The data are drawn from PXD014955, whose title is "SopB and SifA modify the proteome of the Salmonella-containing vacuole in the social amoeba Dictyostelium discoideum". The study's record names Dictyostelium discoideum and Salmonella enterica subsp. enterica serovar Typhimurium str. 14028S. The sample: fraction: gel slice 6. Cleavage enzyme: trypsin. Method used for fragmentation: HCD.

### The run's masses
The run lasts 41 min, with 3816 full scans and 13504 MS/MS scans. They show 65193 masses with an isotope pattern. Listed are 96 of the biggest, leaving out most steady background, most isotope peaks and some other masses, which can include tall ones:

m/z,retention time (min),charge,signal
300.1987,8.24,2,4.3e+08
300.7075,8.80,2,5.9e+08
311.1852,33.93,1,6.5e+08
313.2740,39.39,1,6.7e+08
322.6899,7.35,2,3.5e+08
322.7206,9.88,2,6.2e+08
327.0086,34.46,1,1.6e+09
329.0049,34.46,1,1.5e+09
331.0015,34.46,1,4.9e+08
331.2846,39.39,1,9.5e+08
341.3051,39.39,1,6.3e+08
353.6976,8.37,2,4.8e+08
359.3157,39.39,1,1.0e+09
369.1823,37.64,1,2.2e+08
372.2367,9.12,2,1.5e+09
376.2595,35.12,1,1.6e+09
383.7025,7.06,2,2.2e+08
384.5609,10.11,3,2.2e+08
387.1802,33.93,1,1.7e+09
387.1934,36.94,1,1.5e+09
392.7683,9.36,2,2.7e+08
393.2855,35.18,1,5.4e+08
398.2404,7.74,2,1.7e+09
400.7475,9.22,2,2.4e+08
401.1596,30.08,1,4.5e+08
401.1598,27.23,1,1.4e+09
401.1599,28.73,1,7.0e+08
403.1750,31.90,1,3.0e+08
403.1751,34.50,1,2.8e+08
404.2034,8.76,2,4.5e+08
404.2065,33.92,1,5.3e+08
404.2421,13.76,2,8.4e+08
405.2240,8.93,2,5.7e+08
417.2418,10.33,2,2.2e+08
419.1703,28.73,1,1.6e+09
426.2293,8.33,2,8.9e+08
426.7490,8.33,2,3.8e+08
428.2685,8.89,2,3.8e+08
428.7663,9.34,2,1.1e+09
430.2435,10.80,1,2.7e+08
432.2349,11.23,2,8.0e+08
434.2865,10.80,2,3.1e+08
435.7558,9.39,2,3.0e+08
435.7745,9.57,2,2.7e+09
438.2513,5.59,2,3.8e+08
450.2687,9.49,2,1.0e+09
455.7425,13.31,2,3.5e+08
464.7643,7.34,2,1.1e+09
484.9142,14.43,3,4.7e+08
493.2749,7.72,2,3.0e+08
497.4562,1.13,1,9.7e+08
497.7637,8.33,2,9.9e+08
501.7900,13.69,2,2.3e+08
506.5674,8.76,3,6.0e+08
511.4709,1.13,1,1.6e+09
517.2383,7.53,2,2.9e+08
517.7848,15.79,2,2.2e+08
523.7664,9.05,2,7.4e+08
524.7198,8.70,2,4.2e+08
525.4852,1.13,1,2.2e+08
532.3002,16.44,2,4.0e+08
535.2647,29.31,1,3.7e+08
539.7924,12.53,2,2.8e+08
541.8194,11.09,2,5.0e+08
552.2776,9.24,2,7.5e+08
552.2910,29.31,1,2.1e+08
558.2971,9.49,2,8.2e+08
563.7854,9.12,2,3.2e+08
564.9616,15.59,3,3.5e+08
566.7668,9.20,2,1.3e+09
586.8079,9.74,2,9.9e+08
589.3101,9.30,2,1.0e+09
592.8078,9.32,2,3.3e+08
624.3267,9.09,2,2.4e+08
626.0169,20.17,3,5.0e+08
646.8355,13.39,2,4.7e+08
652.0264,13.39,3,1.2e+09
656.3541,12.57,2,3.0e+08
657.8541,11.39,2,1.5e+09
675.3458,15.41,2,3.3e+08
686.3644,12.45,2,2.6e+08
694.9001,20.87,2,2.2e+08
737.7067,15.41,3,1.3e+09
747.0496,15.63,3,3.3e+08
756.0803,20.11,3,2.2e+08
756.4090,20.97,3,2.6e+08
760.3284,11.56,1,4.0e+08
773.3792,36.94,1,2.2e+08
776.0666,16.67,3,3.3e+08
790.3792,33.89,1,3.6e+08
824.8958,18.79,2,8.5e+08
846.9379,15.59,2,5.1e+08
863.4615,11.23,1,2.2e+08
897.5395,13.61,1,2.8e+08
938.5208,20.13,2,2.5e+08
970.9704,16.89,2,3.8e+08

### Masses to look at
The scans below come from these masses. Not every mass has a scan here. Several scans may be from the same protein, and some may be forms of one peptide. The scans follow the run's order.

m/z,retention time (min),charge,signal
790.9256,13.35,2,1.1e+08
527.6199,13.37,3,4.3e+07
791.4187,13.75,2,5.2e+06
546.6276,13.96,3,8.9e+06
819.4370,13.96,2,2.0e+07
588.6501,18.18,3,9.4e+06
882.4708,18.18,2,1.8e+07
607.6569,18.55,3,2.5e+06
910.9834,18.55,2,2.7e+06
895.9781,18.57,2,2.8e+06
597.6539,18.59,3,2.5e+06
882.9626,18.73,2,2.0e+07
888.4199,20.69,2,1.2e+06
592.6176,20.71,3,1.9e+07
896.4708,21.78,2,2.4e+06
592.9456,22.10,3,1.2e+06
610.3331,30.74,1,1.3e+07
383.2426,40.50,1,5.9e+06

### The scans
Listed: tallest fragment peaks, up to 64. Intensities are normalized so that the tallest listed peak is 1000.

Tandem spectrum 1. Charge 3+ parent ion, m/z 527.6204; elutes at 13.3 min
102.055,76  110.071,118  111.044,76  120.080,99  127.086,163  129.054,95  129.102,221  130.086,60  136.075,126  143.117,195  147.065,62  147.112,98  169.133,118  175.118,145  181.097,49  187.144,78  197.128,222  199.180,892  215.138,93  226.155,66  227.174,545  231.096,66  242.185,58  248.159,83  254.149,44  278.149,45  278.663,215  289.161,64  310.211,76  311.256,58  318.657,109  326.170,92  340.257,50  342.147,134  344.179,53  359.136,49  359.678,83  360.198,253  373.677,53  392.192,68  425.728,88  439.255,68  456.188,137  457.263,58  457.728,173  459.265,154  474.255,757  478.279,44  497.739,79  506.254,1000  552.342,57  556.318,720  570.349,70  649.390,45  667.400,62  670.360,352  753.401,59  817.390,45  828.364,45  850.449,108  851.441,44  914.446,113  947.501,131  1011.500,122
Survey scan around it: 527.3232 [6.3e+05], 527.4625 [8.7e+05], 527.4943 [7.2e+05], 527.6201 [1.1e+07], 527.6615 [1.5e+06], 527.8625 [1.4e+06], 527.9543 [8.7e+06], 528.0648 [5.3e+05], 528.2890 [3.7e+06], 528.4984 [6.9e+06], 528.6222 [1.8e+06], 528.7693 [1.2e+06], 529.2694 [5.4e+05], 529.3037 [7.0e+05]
Proposed sequence: ILLTEPPM(ox)NPVANR
Estimated confidence: 99%
Matched peaks: 102.055 imm(E), 169.133 int. PV-CO, 175.118 y1, 187.144 int. LT-CO, 197.128 int. PV, 199.180 a2, 215.138 int. LT, 227.174 b2, 231.096 int. TE, 278.663 y5²⁺, 289.161 y2, 326.170 int. LTE-H2O, 340.257 b3, 342.147 int. PPM(ox), 344.179 int. LTE, 359.136 int. PM(ox)N, 360.198 y3, 425.728 y8-CH4SO²⁺, 456.188 int. PPM(ox)N, 457.263 int. LLTE, 457.728 y8²⁺, 459.265 y4, 474.255 y9-CH4SO²⁺, 497.739 y9-NH3²⁺, 506.254 y9²⁺, 552.342 b5-H2O, 556.318 y5, 570.349 b5, 649.390 b6-H2O, 667.400 b6, 670.360 y6, 753.401 y7-CH4SO, 817.390 y7, 850.449 y8-CH4SO, 914.446 y8, 947.501 y9-CH4SO, 1011.500 y9

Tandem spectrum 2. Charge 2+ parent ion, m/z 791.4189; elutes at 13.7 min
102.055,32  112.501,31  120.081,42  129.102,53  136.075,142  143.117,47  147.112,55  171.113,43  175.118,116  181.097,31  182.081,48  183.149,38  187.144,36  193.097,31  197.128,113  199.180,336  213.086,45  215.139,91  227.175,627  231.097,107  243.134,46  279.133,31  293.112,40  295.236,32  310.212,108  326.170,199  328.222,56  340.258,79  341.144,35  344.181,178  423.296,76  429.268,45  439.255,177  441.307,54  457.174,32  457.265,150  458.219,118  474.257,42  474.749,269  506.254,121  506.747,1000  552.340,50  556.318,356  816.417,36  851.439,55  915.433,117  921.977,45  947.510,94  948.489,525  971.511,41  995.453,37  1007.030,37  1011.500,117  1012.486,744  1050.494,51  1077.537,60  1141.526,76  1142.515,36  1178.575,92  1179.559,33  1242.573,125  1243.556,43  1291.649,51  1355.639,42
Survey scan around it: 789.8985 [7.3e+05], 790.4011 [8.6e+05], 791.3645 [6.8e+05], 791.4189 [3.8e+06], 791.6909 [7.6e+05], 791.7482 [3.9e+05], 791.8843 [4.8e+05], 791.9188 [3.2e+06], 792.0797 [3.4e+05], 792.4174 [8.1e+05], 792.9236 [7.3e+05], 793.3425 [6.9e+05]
Compared with scan 1, the neutral mass is about 0.98 Da heavier. Shared peaks include scan 1's b2, b3, y1 and y5. Shifted by that mass, divided by the ion's charge: scan 1's y8 to 915.433, y8²⁺ to 458.219, y9 to 1012.486, y9²⁺ to 506.747.
Proposed sequence: ILLTEPPM(ox)N(deam)PVANR
Estimated confidence: 98%
Matched peaks: 102.055 imm(E), 143.117 int. VA-CO, 171.113 int. VA, 175.118 y1, 187.144 int. LT-CO, 197.128 int. PV, 199.180 a2, 213.086 int. N(deam)P, 215.139 int. LT, 227.175 b2, 231.097 int. TE, 310.212 int. LLT-H2O, 326.170 int. LTE-H2O, 328.222 int. LLT, 340.258 b3, 344.181 int. LTE, 423.296 b4-H2O, 441.307 b4, 457.174 int. PPM(ox)N(deam), 457.265 int. LLTE, 458.219 y8²⁺, 474.749 y9-CH4SO²⁺, 506.747 y9²⁺, 552.340 b5-H2O, 556.318 y5, 851.439 y8-CH4SO, 915.433 y8, 948.489 y9-CH4SO, 995.453 y9-NH3, 1012.486 y9, 1141.526 y10, 1178.575 y11-CH4SO, 1242.573 y11

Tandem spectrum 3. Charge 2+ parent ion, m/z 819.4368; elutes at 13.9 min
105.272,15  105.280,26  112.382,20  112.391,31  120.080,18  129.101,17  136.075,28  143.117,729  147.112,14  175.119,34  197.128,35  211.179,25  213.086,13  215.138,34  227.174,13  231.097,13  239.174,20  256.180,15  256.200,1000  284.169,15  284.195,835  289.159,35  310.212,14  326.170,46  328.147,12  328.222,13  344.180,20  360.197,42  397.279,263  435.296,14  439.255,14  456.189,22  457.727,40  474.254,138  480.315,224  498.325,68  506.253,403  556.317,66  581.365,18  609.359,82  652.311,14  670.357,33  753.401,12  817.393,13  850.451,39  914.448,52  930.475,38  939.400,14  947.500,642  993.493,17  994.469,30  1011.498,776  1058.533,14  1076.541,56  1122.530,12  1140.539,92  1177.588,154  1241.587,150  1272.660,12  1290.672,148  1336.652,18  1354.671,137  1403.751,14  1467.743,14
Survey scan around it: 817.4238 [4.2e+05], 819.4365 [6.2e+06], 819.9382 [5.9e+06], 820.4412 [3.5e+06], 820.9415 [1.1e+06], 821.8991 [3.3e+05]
Against scan 1, this peptide measures about 57.02 Da heavier. Shared peaks include scan 1's y3, y5, y6, y7, y8, y8²⁺, y9 and y9²⁺. Shifted by that mass: scan 1's b2 to 284.195, b3 to 397.279.
Proposed sequence: (cam)-ILLTEPPM(ox)NPVANR
Estimated confidence: 85%
Matched peaks: 143.117 a1, 175.119 y1, 197.128 int. PV, 213.086 int. TE-H2O, 215.138 int. LT, 227.174 int. LL, 231.097 int. TE, 256.200 a2, 284.195 b2, 289.159 y2, 310.212 int. LLT-H2O, 326.170 int. LTE-H2O, 328.147 int. TEP, 328.222 int. LLT, 344.180 int. LTE, 360.197 y3, 397.279 b3, 456.189 int. PPM(ox)N, 457.727 y8²⁺, 474.254 y9-CH4SO²⁺, 480.315 b4-H2O, 498.325 b4, 506.253 y9²⁺, 556.317 y5, 609.359 b5-H2O, 652.311 int. PPM(ox)NPV, 670.357 y6, 753.401 y7-CH4SO, 817.393 y7, 850.451 y8-CH4SO, 914.448 y8, 947.500 y9-CH4SO, 994.469 y9-NH3, 1011.498 y9, 1076.541 y10-CH4SO, 1122.530 y10-H2O, 1140.539 y10, 1177.588 y11-CH4SO, 1241.587 y11, 1290.672 y12-CH4SO, 1336.652 y12-H2O, 1354.671 y12, 1403.751 y13-CH4SO, 1467.743 y13

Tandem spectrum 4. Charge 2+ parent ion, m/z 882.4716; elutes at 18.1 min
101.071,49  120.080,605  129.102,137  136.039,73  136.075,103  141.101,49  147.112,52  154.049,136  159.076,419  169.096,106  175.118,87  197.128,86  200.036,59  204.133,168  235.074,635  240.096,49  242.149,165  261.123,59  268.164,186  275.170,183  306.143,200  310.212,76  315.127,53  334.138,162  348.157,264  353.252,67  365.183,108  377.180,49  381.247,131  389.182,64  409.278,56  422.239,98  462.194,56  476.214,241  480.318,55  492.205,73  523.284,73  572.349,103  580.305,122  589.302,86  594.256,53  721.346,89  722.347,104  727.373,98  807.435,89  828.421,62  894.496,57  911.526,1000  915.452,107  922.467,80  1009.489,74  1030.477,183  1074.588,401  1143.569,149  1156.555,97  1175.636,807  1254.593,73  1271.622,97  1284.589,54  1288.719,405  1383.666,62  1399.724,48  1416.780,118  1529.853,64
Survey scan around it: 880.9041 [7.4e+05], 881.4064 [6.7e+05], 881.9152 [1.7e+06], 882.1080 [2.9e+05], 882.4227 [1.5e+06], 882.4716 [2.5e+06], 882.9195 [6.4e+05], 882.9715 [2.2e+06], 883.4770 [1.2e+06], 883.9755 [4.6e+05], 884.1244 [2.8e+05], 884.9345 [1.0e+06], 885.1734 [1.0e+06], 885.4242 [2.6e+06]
Proposed sequence: SM(ox)LQITYPLENGIIR
Estimated confidence: 99%
Matched peaks: 101.071 imm(Q), 136.075 imm(Y), 175.118 y1, 235.074 b2, 242.149 int. LQ, 261.123 int. M(ox)L, 348.157 b3, 389.182 int. M(ox)LQ, 476.214 b4, 572.349 y5, 589.302 b5, 894.496 y8-NH3, 911.526 y8, 1074.588 y9, 1175.636 y10, 1288.719 y11, 1416.780 y12, 1529.853 y13

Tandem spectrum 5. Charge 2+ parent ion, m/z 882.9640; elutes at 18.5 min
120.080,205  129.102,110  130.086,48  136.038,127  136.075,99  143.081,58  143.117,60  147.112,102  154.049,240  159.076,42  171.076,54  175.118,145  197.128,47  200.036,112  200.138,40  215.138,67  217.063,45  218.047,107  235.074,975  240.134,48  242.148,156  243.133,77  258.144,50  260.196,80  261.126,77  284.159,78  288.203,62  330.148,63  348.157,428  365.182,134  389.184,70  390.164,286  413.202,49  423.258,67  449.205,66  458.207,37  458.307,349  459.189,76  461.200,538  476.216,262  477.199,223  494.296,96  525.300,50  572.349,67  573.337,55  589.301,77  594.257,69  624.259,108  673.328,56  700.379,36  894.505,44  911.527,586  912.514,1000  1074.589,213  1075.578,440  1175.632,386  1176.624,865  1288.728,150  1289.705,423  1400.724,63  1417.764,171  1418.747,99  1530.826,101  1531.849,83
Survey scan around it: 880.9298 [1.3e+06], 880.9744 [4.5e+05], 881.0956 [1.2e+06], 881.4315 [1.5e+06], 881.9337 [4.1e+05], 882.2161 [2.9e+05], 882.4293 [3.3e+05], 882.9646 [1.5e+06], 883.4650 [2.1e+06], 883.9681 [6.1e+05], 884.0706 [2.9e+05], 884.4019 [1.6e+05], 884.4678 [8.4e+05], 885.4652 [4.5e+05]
Against scan 4, this peptide measures about 0.98 Da heavier. The peaks in common include that scan's b2, b3, b4, b5 and y1. Shifted by that mass: scan 4's y5 to 573.337, y8 to 912.514, y9 to 1075.578, y10 to 1176.624, y11 to 1289.705.
Proposed sequence: SM(ox)LQITYPLEN(deam)GIIR
Estimated confidence: 75%
Matched peaks: 136.075 imm(Y), 171.076 b2-CH4SO, 175.118 y1, 197.128 int. IT-H2O, 215.138 int. IT, 217.063 b2-H2O, 235.074 b2, 242.148 int. LQ, 243.133 int. LE, 261.126 int. M(ox)L, 284.159 b3-CH4SO, 288.203 y2, 330.148 b3-H2O, 348.157 b3, 389.184 int. M(ox)LQ, 458.207 b4-H2O, 458.307 y4, 459.189 b4-NH3, 476.216 b4, 525.300 b5-CH4SO, 573.337 y5, 589.301 b5, 673.328 b6-NH3, 700.379 y12-H2O²⁺, 894.505 y8-H2O, 912.514 y8, 1075.578 y9, 1176.624 y10, 1289.705 y11, 1400.724 y12-NH3, 1417.764 y12

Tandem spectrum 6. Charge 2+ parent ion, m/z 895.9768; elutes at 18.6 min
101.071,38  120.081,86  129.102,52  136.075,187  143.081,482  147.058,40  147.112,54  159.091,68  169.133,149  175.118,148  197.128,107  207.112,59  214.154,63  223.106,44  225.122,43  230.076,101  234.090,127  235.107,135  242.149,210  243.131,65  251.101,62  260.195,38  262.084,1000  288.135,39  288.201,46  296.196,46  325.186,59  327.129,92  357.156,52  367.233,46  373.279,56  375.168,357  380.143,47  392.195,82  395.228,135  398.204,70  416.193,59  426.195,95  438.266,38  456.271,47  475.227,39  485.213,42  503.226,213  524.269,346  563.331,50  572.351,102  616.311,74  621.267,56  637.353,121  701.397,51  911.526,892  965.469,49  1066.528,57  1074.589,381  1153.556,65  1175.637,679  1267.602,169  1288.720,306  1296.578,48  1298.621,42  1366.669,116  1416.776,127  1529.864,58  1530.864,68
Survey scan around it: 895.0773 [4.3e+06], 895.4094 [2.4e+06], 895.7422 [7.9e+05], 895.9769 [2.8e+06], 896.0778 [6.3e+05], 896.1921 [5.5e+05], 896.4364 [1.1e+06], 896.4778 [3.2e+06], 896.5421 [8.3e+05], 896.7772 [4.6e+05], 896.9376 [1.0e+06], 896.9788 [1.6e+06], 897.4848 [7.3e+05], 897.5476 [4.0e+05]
Against scan 4, this peptide measures about 27.01 Da heavier. The peaks in common include that scan's y1, y5, y8, y9, y10, y11, y12 and y13. Shifted by that mass: scan 4's b2 to 262.084, b3 to 375.168, b4 to 503.226, b5 to 616.311.
Proposed sequence: (carb)-SMLQITYPLENGIIR
Estimated confidence: 75%
Matched peaks: 101.071 imm(Q), 136.075 imm(Y), 175.118 y1, 214.154 int. LQ-CO, 225.122 int. LE-H2O, 234.090 a2, 242.149 int. LQ, 243.131 int. LE, 262.084 b2, 288.201 y2, 357.156 b3-H2O, 375.168 b3, 456.271 y8²⁺, 485.213 b4-H2O, 503.226 b4, 572.351 y5, 616.311 b5, 701.397 y6, 911.526 y8, 1074.589 y9, 1175.637 y10, 1288.720 y11, 1416.776 y12, 1529.864 y13, 1530.864 y13 M+1

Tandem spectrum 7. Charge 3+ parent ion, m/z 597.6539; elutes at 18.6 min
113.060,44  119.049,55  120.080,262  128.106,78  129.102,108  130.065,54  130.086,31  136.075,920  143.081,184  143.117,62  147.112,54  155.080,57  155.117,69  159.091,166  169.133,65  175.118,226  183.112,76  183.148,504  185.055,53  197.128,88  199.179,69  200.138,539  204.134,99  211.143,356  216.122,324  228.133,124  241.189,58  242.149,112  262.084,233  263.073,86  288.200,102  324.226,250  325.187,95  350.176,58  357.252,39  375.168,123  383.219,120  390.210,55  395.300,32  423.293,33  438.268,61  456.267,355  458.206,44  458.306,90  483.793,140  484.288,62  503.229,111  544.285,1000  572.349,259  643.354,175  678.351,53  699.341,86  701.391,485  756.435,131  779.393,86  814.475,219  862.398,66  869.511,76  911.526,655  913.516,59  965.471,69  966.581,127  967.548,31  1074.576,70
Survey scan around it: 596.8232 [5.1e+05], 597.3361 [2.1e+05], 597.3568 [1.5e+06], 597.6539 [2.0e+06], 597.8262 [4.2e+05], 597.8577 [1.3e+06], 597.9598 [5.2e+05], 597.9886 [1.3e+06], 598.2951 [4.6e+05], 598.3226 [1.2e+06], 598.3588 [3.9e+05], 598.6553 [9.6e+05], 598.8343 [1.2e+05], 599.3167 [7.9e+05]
Against scan 4, the neutral mass is about 27.01 Da heavier. The peaks in common include that scan's y1, y5 and y8. Moved by the same mass: scan 4's b2 to 262.084, b3 to 375.168, b4 to 503.229.
Proposed sequence: (carb)-SMLQITYPLENGIIR
Estimated confidence: 75%
Matched peaks: 136.075 imm(Y), 175.118 y1, 262.084 b2, 288.200 y2, 375.168 b3, 456.267 y8²⁺, 458.306 y4, 503.229 b4, 572.349 y5, 699.341 b6-H2O, 701.391 y6, 756.435 y13-H2O²⁺, 814.475 y7, 911.526 y8

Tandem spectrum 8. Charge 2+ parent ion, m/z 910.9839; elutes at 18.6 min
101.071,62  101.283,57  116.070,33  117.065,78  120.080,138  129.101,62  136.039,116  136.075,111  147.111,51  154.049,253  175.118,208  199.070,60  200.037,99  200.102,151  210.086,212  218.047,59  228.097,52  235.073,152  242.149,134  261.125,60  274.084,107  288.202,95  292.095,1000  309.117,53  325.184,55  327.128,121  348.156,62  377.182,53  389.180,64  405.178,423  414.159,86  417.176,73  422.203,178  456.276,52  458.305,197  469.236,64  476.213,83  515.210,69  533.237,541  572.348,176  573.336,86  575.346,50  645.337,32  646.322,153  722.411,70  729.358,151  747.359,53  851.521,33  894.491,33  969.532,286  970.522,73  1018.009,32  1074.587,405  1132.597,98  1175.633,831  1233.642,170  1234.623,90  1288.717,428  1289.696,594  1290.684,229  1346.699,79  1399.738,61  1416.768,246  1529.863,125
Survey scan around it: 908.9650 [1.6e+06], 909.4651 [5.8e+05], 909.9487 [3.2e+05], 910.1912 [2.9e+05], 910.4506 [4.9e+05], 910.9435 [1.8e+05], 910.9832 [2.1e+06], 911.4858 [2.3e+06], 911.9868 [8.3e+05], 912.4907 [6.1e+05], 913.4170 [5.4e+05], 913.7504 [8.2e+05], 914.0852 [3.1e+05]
Relative to scan 4, this peptide measures about 57.02 Da heavier. Shared peaks include that scan's y1, y5, y9, y10, y11, y12 and y13. Moved by the same mass: scan 4's b2 to 292.095, b3 to 405.178, b4 to 533.237, b5 to 646.322.
Proposed sequence: (cam)-SM(ox)LQITYPLENGIIR
Estimated confidence: 90%
Matched peaks: 101.071 imm(Q), 117.065 a1, 136.075 imm(Y), 175.118 y1, 228.097 b2-CH4SO, 242.149 int. LQ, 261.125 int. M(ox)L, 274.084 b2-H2O, 288.202 y2, 292.095 b2, 377.182 a3, 389.180 int. M(ox)LQ, 405.178 b3, 456.276 int. LQIT, 458.305 y4, 469.236 b4-CH4SO, 533.237 b4, 572.348 y5, 646.322 b5, 729.358 b6-H2O, 747.359 b6, 894.491 y8-NH3, 1074.587 y9, 1175.633 y10, 1288.717 y11, 1399.738 y12-NH3, 1416.768 y12, 1529.863 y13

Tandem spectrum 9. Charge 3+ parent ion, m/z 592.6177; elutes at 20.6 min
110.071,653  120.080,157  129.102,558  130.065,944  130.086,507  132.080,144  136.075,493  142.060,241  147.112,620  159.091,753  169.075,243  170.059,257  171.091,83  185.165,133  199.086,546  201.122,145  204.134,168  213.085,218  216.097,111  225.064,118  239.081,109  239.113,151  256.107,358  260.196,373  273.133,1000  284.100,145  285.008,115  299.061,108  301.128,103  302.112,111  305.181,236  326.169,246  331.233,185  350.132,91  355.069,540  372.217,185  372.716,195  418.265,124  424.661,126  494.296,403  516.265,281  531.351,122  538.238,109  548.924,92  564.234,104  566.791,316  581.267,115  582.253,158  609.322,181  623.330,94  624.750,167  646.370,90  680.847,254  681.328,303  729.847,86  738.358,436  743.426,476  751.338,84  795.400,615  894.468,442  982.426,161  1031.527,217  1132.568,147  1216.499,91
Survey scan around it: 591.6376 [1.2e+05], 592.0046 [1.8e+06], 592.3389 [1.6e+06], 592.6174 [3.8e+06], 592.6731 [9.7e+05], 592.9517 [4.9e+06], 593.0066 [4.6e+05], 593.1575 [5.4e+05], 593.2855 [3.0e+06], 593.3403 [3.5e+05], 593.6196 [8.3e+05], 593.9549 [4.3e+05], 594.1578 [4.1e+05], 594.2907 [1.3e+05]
Proposed sequence: NWDDITHVWDYALK
Estimated confidence: 99%
Matched peaks: 110.071 imm(H), 129.102 y1-H2O, 130.086 y1-NH3, 136.075 imm(Y), 147.112 y1, 159.091 imm(W), 239.113 int. TH, 260.196 y2, 273.133 a2, 284.100 b2-NH3, 301.128 b2, 302.112 int. WD, 331.233 y3, 350.132 int. DYA, 494.296 y4, 516.265 y8²⁺, 538.238 int. HVWD, 566.791 y9²⁺, 609.322 y5, 623.330 y10²⁺, 680.847 y11²⁺, 729.847 y12-NH3²⁺, 738.358 y12²⁺, 795.400 y6, 894.468 y7, 1031.527 y8, 1132.568 y9

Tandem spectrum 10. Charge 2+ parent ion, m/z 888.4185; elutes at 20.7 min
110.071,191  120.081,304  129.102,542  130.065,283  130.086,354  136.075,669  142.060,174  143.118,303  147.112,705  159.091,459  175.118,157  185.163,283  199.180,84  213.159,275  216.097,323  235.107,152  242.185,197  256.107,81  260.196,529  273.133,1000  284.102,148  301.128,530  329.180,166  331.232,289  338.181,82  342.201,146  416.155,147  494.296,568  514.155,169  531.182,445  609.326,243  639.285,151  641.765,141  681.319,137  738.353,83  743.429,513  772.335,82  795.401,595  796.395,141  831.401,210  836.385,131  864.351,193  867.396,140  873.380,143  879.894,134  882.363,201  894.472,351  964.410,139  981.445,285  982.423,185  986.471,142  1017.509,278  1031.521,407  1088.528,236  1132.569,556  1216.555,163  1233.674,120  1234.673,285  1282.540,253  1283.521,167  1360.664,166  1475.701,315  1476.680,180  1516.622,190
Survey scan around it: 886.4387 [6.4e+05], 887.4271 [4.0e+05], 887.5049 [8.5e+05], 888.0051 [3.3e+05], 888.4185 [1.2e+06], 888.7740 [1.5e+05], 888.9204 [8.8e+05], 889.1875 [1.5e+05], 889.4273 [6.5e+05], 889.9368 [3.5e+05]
The same neutral mass as scan 9, in a different charge state and at about the same time. Shared peaks include scan 9's y3, y4, y5, y6, y7, y8, y9 and y12²⁺.
Proposed sequence: NWDDITHVWDYALK
Estimated confidence: 99%
Matched peaks: 110.071 imm(H), 129.102 y1-H2O, 130.086 y1-NH3, 136.075 imm(Y), 147.112 y1, 159.091 imm(W), 235.107 int. YA, 242.185 y2-H2O, 260.196 y2, 273.133 a2, 284.102 b2-NH3, 301.128 b2, 331.232 y3, 338.181 int. THV, 416.155 b3, 494.296 y4, 514.155 b4-NH3, 531.182 b4, 609.326 y5, 641.765 b10²⁺, 738.353 y12²⁺, 795.401 y6, 831.401 y13²⁺, 864.351 b7-H2O, 879.894 precursor-NH3²⁺, 882.363 b7, 894.472 y7, 964.410 b8-NH3, 981.445 b8, 1031.521 y8, 1132.569 y9, 1282.540 b10, 1360.664 y11, 1475.701 y12, 1516.622 b12

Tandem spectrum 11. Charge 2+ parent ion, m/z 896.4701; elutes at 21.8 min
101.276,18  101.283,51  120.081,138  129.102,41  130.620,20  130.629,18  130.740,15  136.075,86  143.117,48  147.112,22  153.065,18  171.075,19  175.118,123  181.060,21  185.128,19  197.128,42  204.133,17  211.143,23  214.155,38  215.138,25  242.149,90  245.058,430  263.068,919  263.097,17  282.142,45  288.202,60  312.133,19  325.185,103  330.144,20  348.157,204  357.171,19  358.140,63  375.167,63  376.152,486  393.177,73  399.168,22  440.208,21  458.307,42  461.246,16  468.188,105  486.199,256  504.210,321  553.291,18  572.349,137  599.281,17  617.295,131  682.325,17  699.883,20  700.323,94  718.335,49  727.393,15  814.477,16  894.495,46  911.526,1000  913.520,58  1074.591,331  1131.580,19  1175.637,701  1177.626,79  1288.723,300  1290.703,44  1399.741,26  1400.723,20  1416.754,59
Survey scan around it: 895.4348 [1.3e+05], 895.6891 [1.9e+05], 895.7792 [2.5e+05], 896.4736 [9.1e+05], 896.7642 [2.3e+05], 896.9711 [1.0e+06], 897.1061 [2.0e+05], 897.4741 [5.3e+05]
Against scan 4, this peptide measures about 28.00 Da heavier. The peaks in common include scan 4's y1, y5, y8, y9, y10 and y11. Shifted by that mass: scan 4's b2 to 263.068, b3 to 376.152, b4 to 504.210, b5 to 617.295.
Proposed sequence: (fo)-SM(ox)LQITYPLENGIIR
Estimated confidence: 85%
Matched peaks: 136.075 imm(Y), 175.118 y1, 197.128 int. IT-H2O, 211.143 int. PL, 214.155 int. LQ-CO, 215.138 int. IT, 242.149 int. LQ, 245.058 b2-H2O, 263.068 b2, 288.202 y2, 348.157 a3, 358.140 b3-H2O, 376.152 b3, 458.307 y4, 486.199 b4-H2O, 504.210 b4, 572.349 y5, 599.281 b5-H2O, 617.295 b5, 699.883 y12-H2O²⁺, 700.323 b6-H2O, 718.335 b6, 814.477 y7, 894.495 y8-NH3, 911.526 y8, 1074.591 y9, 1175.637 y10, 1288.723 y11, 1399.741 y12-NH3

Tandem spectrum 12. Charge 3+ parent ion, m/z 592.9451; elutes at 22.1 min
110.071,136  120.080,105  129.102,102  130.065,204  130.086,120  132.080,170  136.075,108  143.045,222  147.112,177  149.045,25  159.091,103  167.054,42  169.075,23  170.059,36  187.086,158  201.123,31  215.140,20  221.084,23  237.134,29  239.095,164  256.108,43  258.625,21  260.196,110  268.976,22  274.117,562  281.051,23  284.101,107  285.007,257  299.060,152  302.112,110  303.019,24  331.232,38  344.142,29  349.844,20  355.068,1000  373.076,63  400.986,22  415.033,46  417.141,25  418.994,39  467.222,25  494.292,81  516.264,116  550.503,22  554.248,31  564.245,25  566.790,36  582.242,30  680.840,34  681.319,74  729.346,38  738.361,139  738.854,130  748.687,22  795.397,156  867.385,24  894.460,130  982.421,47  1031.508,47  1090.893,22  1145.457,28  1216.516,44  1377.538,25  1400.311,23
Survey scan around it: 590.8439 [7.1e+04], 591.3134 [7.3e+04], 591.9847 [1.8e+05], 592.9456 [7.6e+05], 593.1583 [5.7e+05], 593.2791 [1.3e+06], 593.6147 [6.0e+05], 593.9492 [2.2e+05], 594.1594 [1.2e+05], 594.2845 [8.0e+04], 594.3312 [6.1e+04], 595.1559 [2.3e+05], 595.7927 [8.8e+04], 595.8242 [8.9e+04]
Relative to scan 9, the neutral mass is about 0.98 Da heavier. The peaks in common include that scan's y3, y4, y6, y7, y8²⁺, y9²⁺, y11²⁺ and y12²⁺. Shifted by that mass: scan 9's b2 to 302.112.
Proposed sequence: N(deam)WDDITHVWDYALK
Estimated confidence: 98%
Matched peaks: 110.071 imm(H), 129.102 y1-H2O, 130.086 y1-NH3, 136.075 imm(Y), 147.112 y1, 159.091 imm(W), 260.196 y2, 274.117 a2, 284.101 b2-H2O, 302.112 b2, 331.232 y3, 344.142 int. DDI, 417.141 b3, 467.222 int. DITH, 494.292 y4, 516.264 y8²⁺, 564.245 int. VWDY, 566.790 y9²⁺, 680.840 y11²⁺, 729.346 y12-H2O²⁺, 738.361 y12²⁺, 795.397 y6, 894.460 y7, 982.421 b8

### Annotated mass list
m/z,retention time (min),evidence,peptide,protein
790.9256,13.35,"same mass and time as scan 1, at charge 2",ILLTEPPM(ox)NPVANR,arpB
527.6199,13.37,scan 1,ILLTEPPM(ox)NPVANR,arpB
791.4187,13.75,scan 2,ILLTEPPM(ox)N(deam)PVANR,arpB
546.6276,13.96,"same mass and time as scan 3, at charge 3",(cam)-ILLTEPPM(ox)NPVANR,arpB
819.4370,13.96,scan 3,(cam)-ILLTEPPM(ox)NPVANR,arpB
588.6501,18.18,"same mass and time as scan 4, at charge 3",SM(ox)LQITYPLENGIIR,arpB
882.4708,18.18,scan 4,SM(ox)LQITYPLENGIIR,arpB
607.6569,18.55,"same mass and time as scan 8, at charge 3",(cam)-SM(ox)LQITYPLENGIIR,arpB
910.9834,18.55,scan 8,(cam)-SM(ox)LQITYPLENGIIR,arpB
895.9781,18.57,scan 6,(carb)-SMLQITYPLENGIIR (uncertain),"arpB, if the peptide is right"
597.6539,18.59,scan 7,(carb)-SMLQITYPLENGIIR (uncertain),"arpB, if the peptide is right"
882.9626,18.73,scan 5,SM(ox)LQITYPLEN(deam)GIIR (uncertain),"arpB, if the peptide is right"
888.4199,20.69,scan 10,NWDDITHVWDYALK,arpB
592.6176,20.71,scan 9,NWDDITHVWDYALK,arpB
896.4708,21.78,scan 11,(fo)-SM(ox)LQITYPLENGIIR,arpB
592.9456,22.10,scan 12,N(deam)WDDITHVWDYALK,arpB
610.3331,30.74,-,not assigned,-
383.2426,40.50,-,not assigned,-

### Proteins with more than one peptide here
- Scans 1, 2, 3, 4, 8, 9, 10, 11 and 12: 3 peptides of Actin-related protein 2 (arpB, O96621). These scans cover residues 64-92 and 105-118 of its 392 residues. Scans 5, 6 and 7 may belong here too.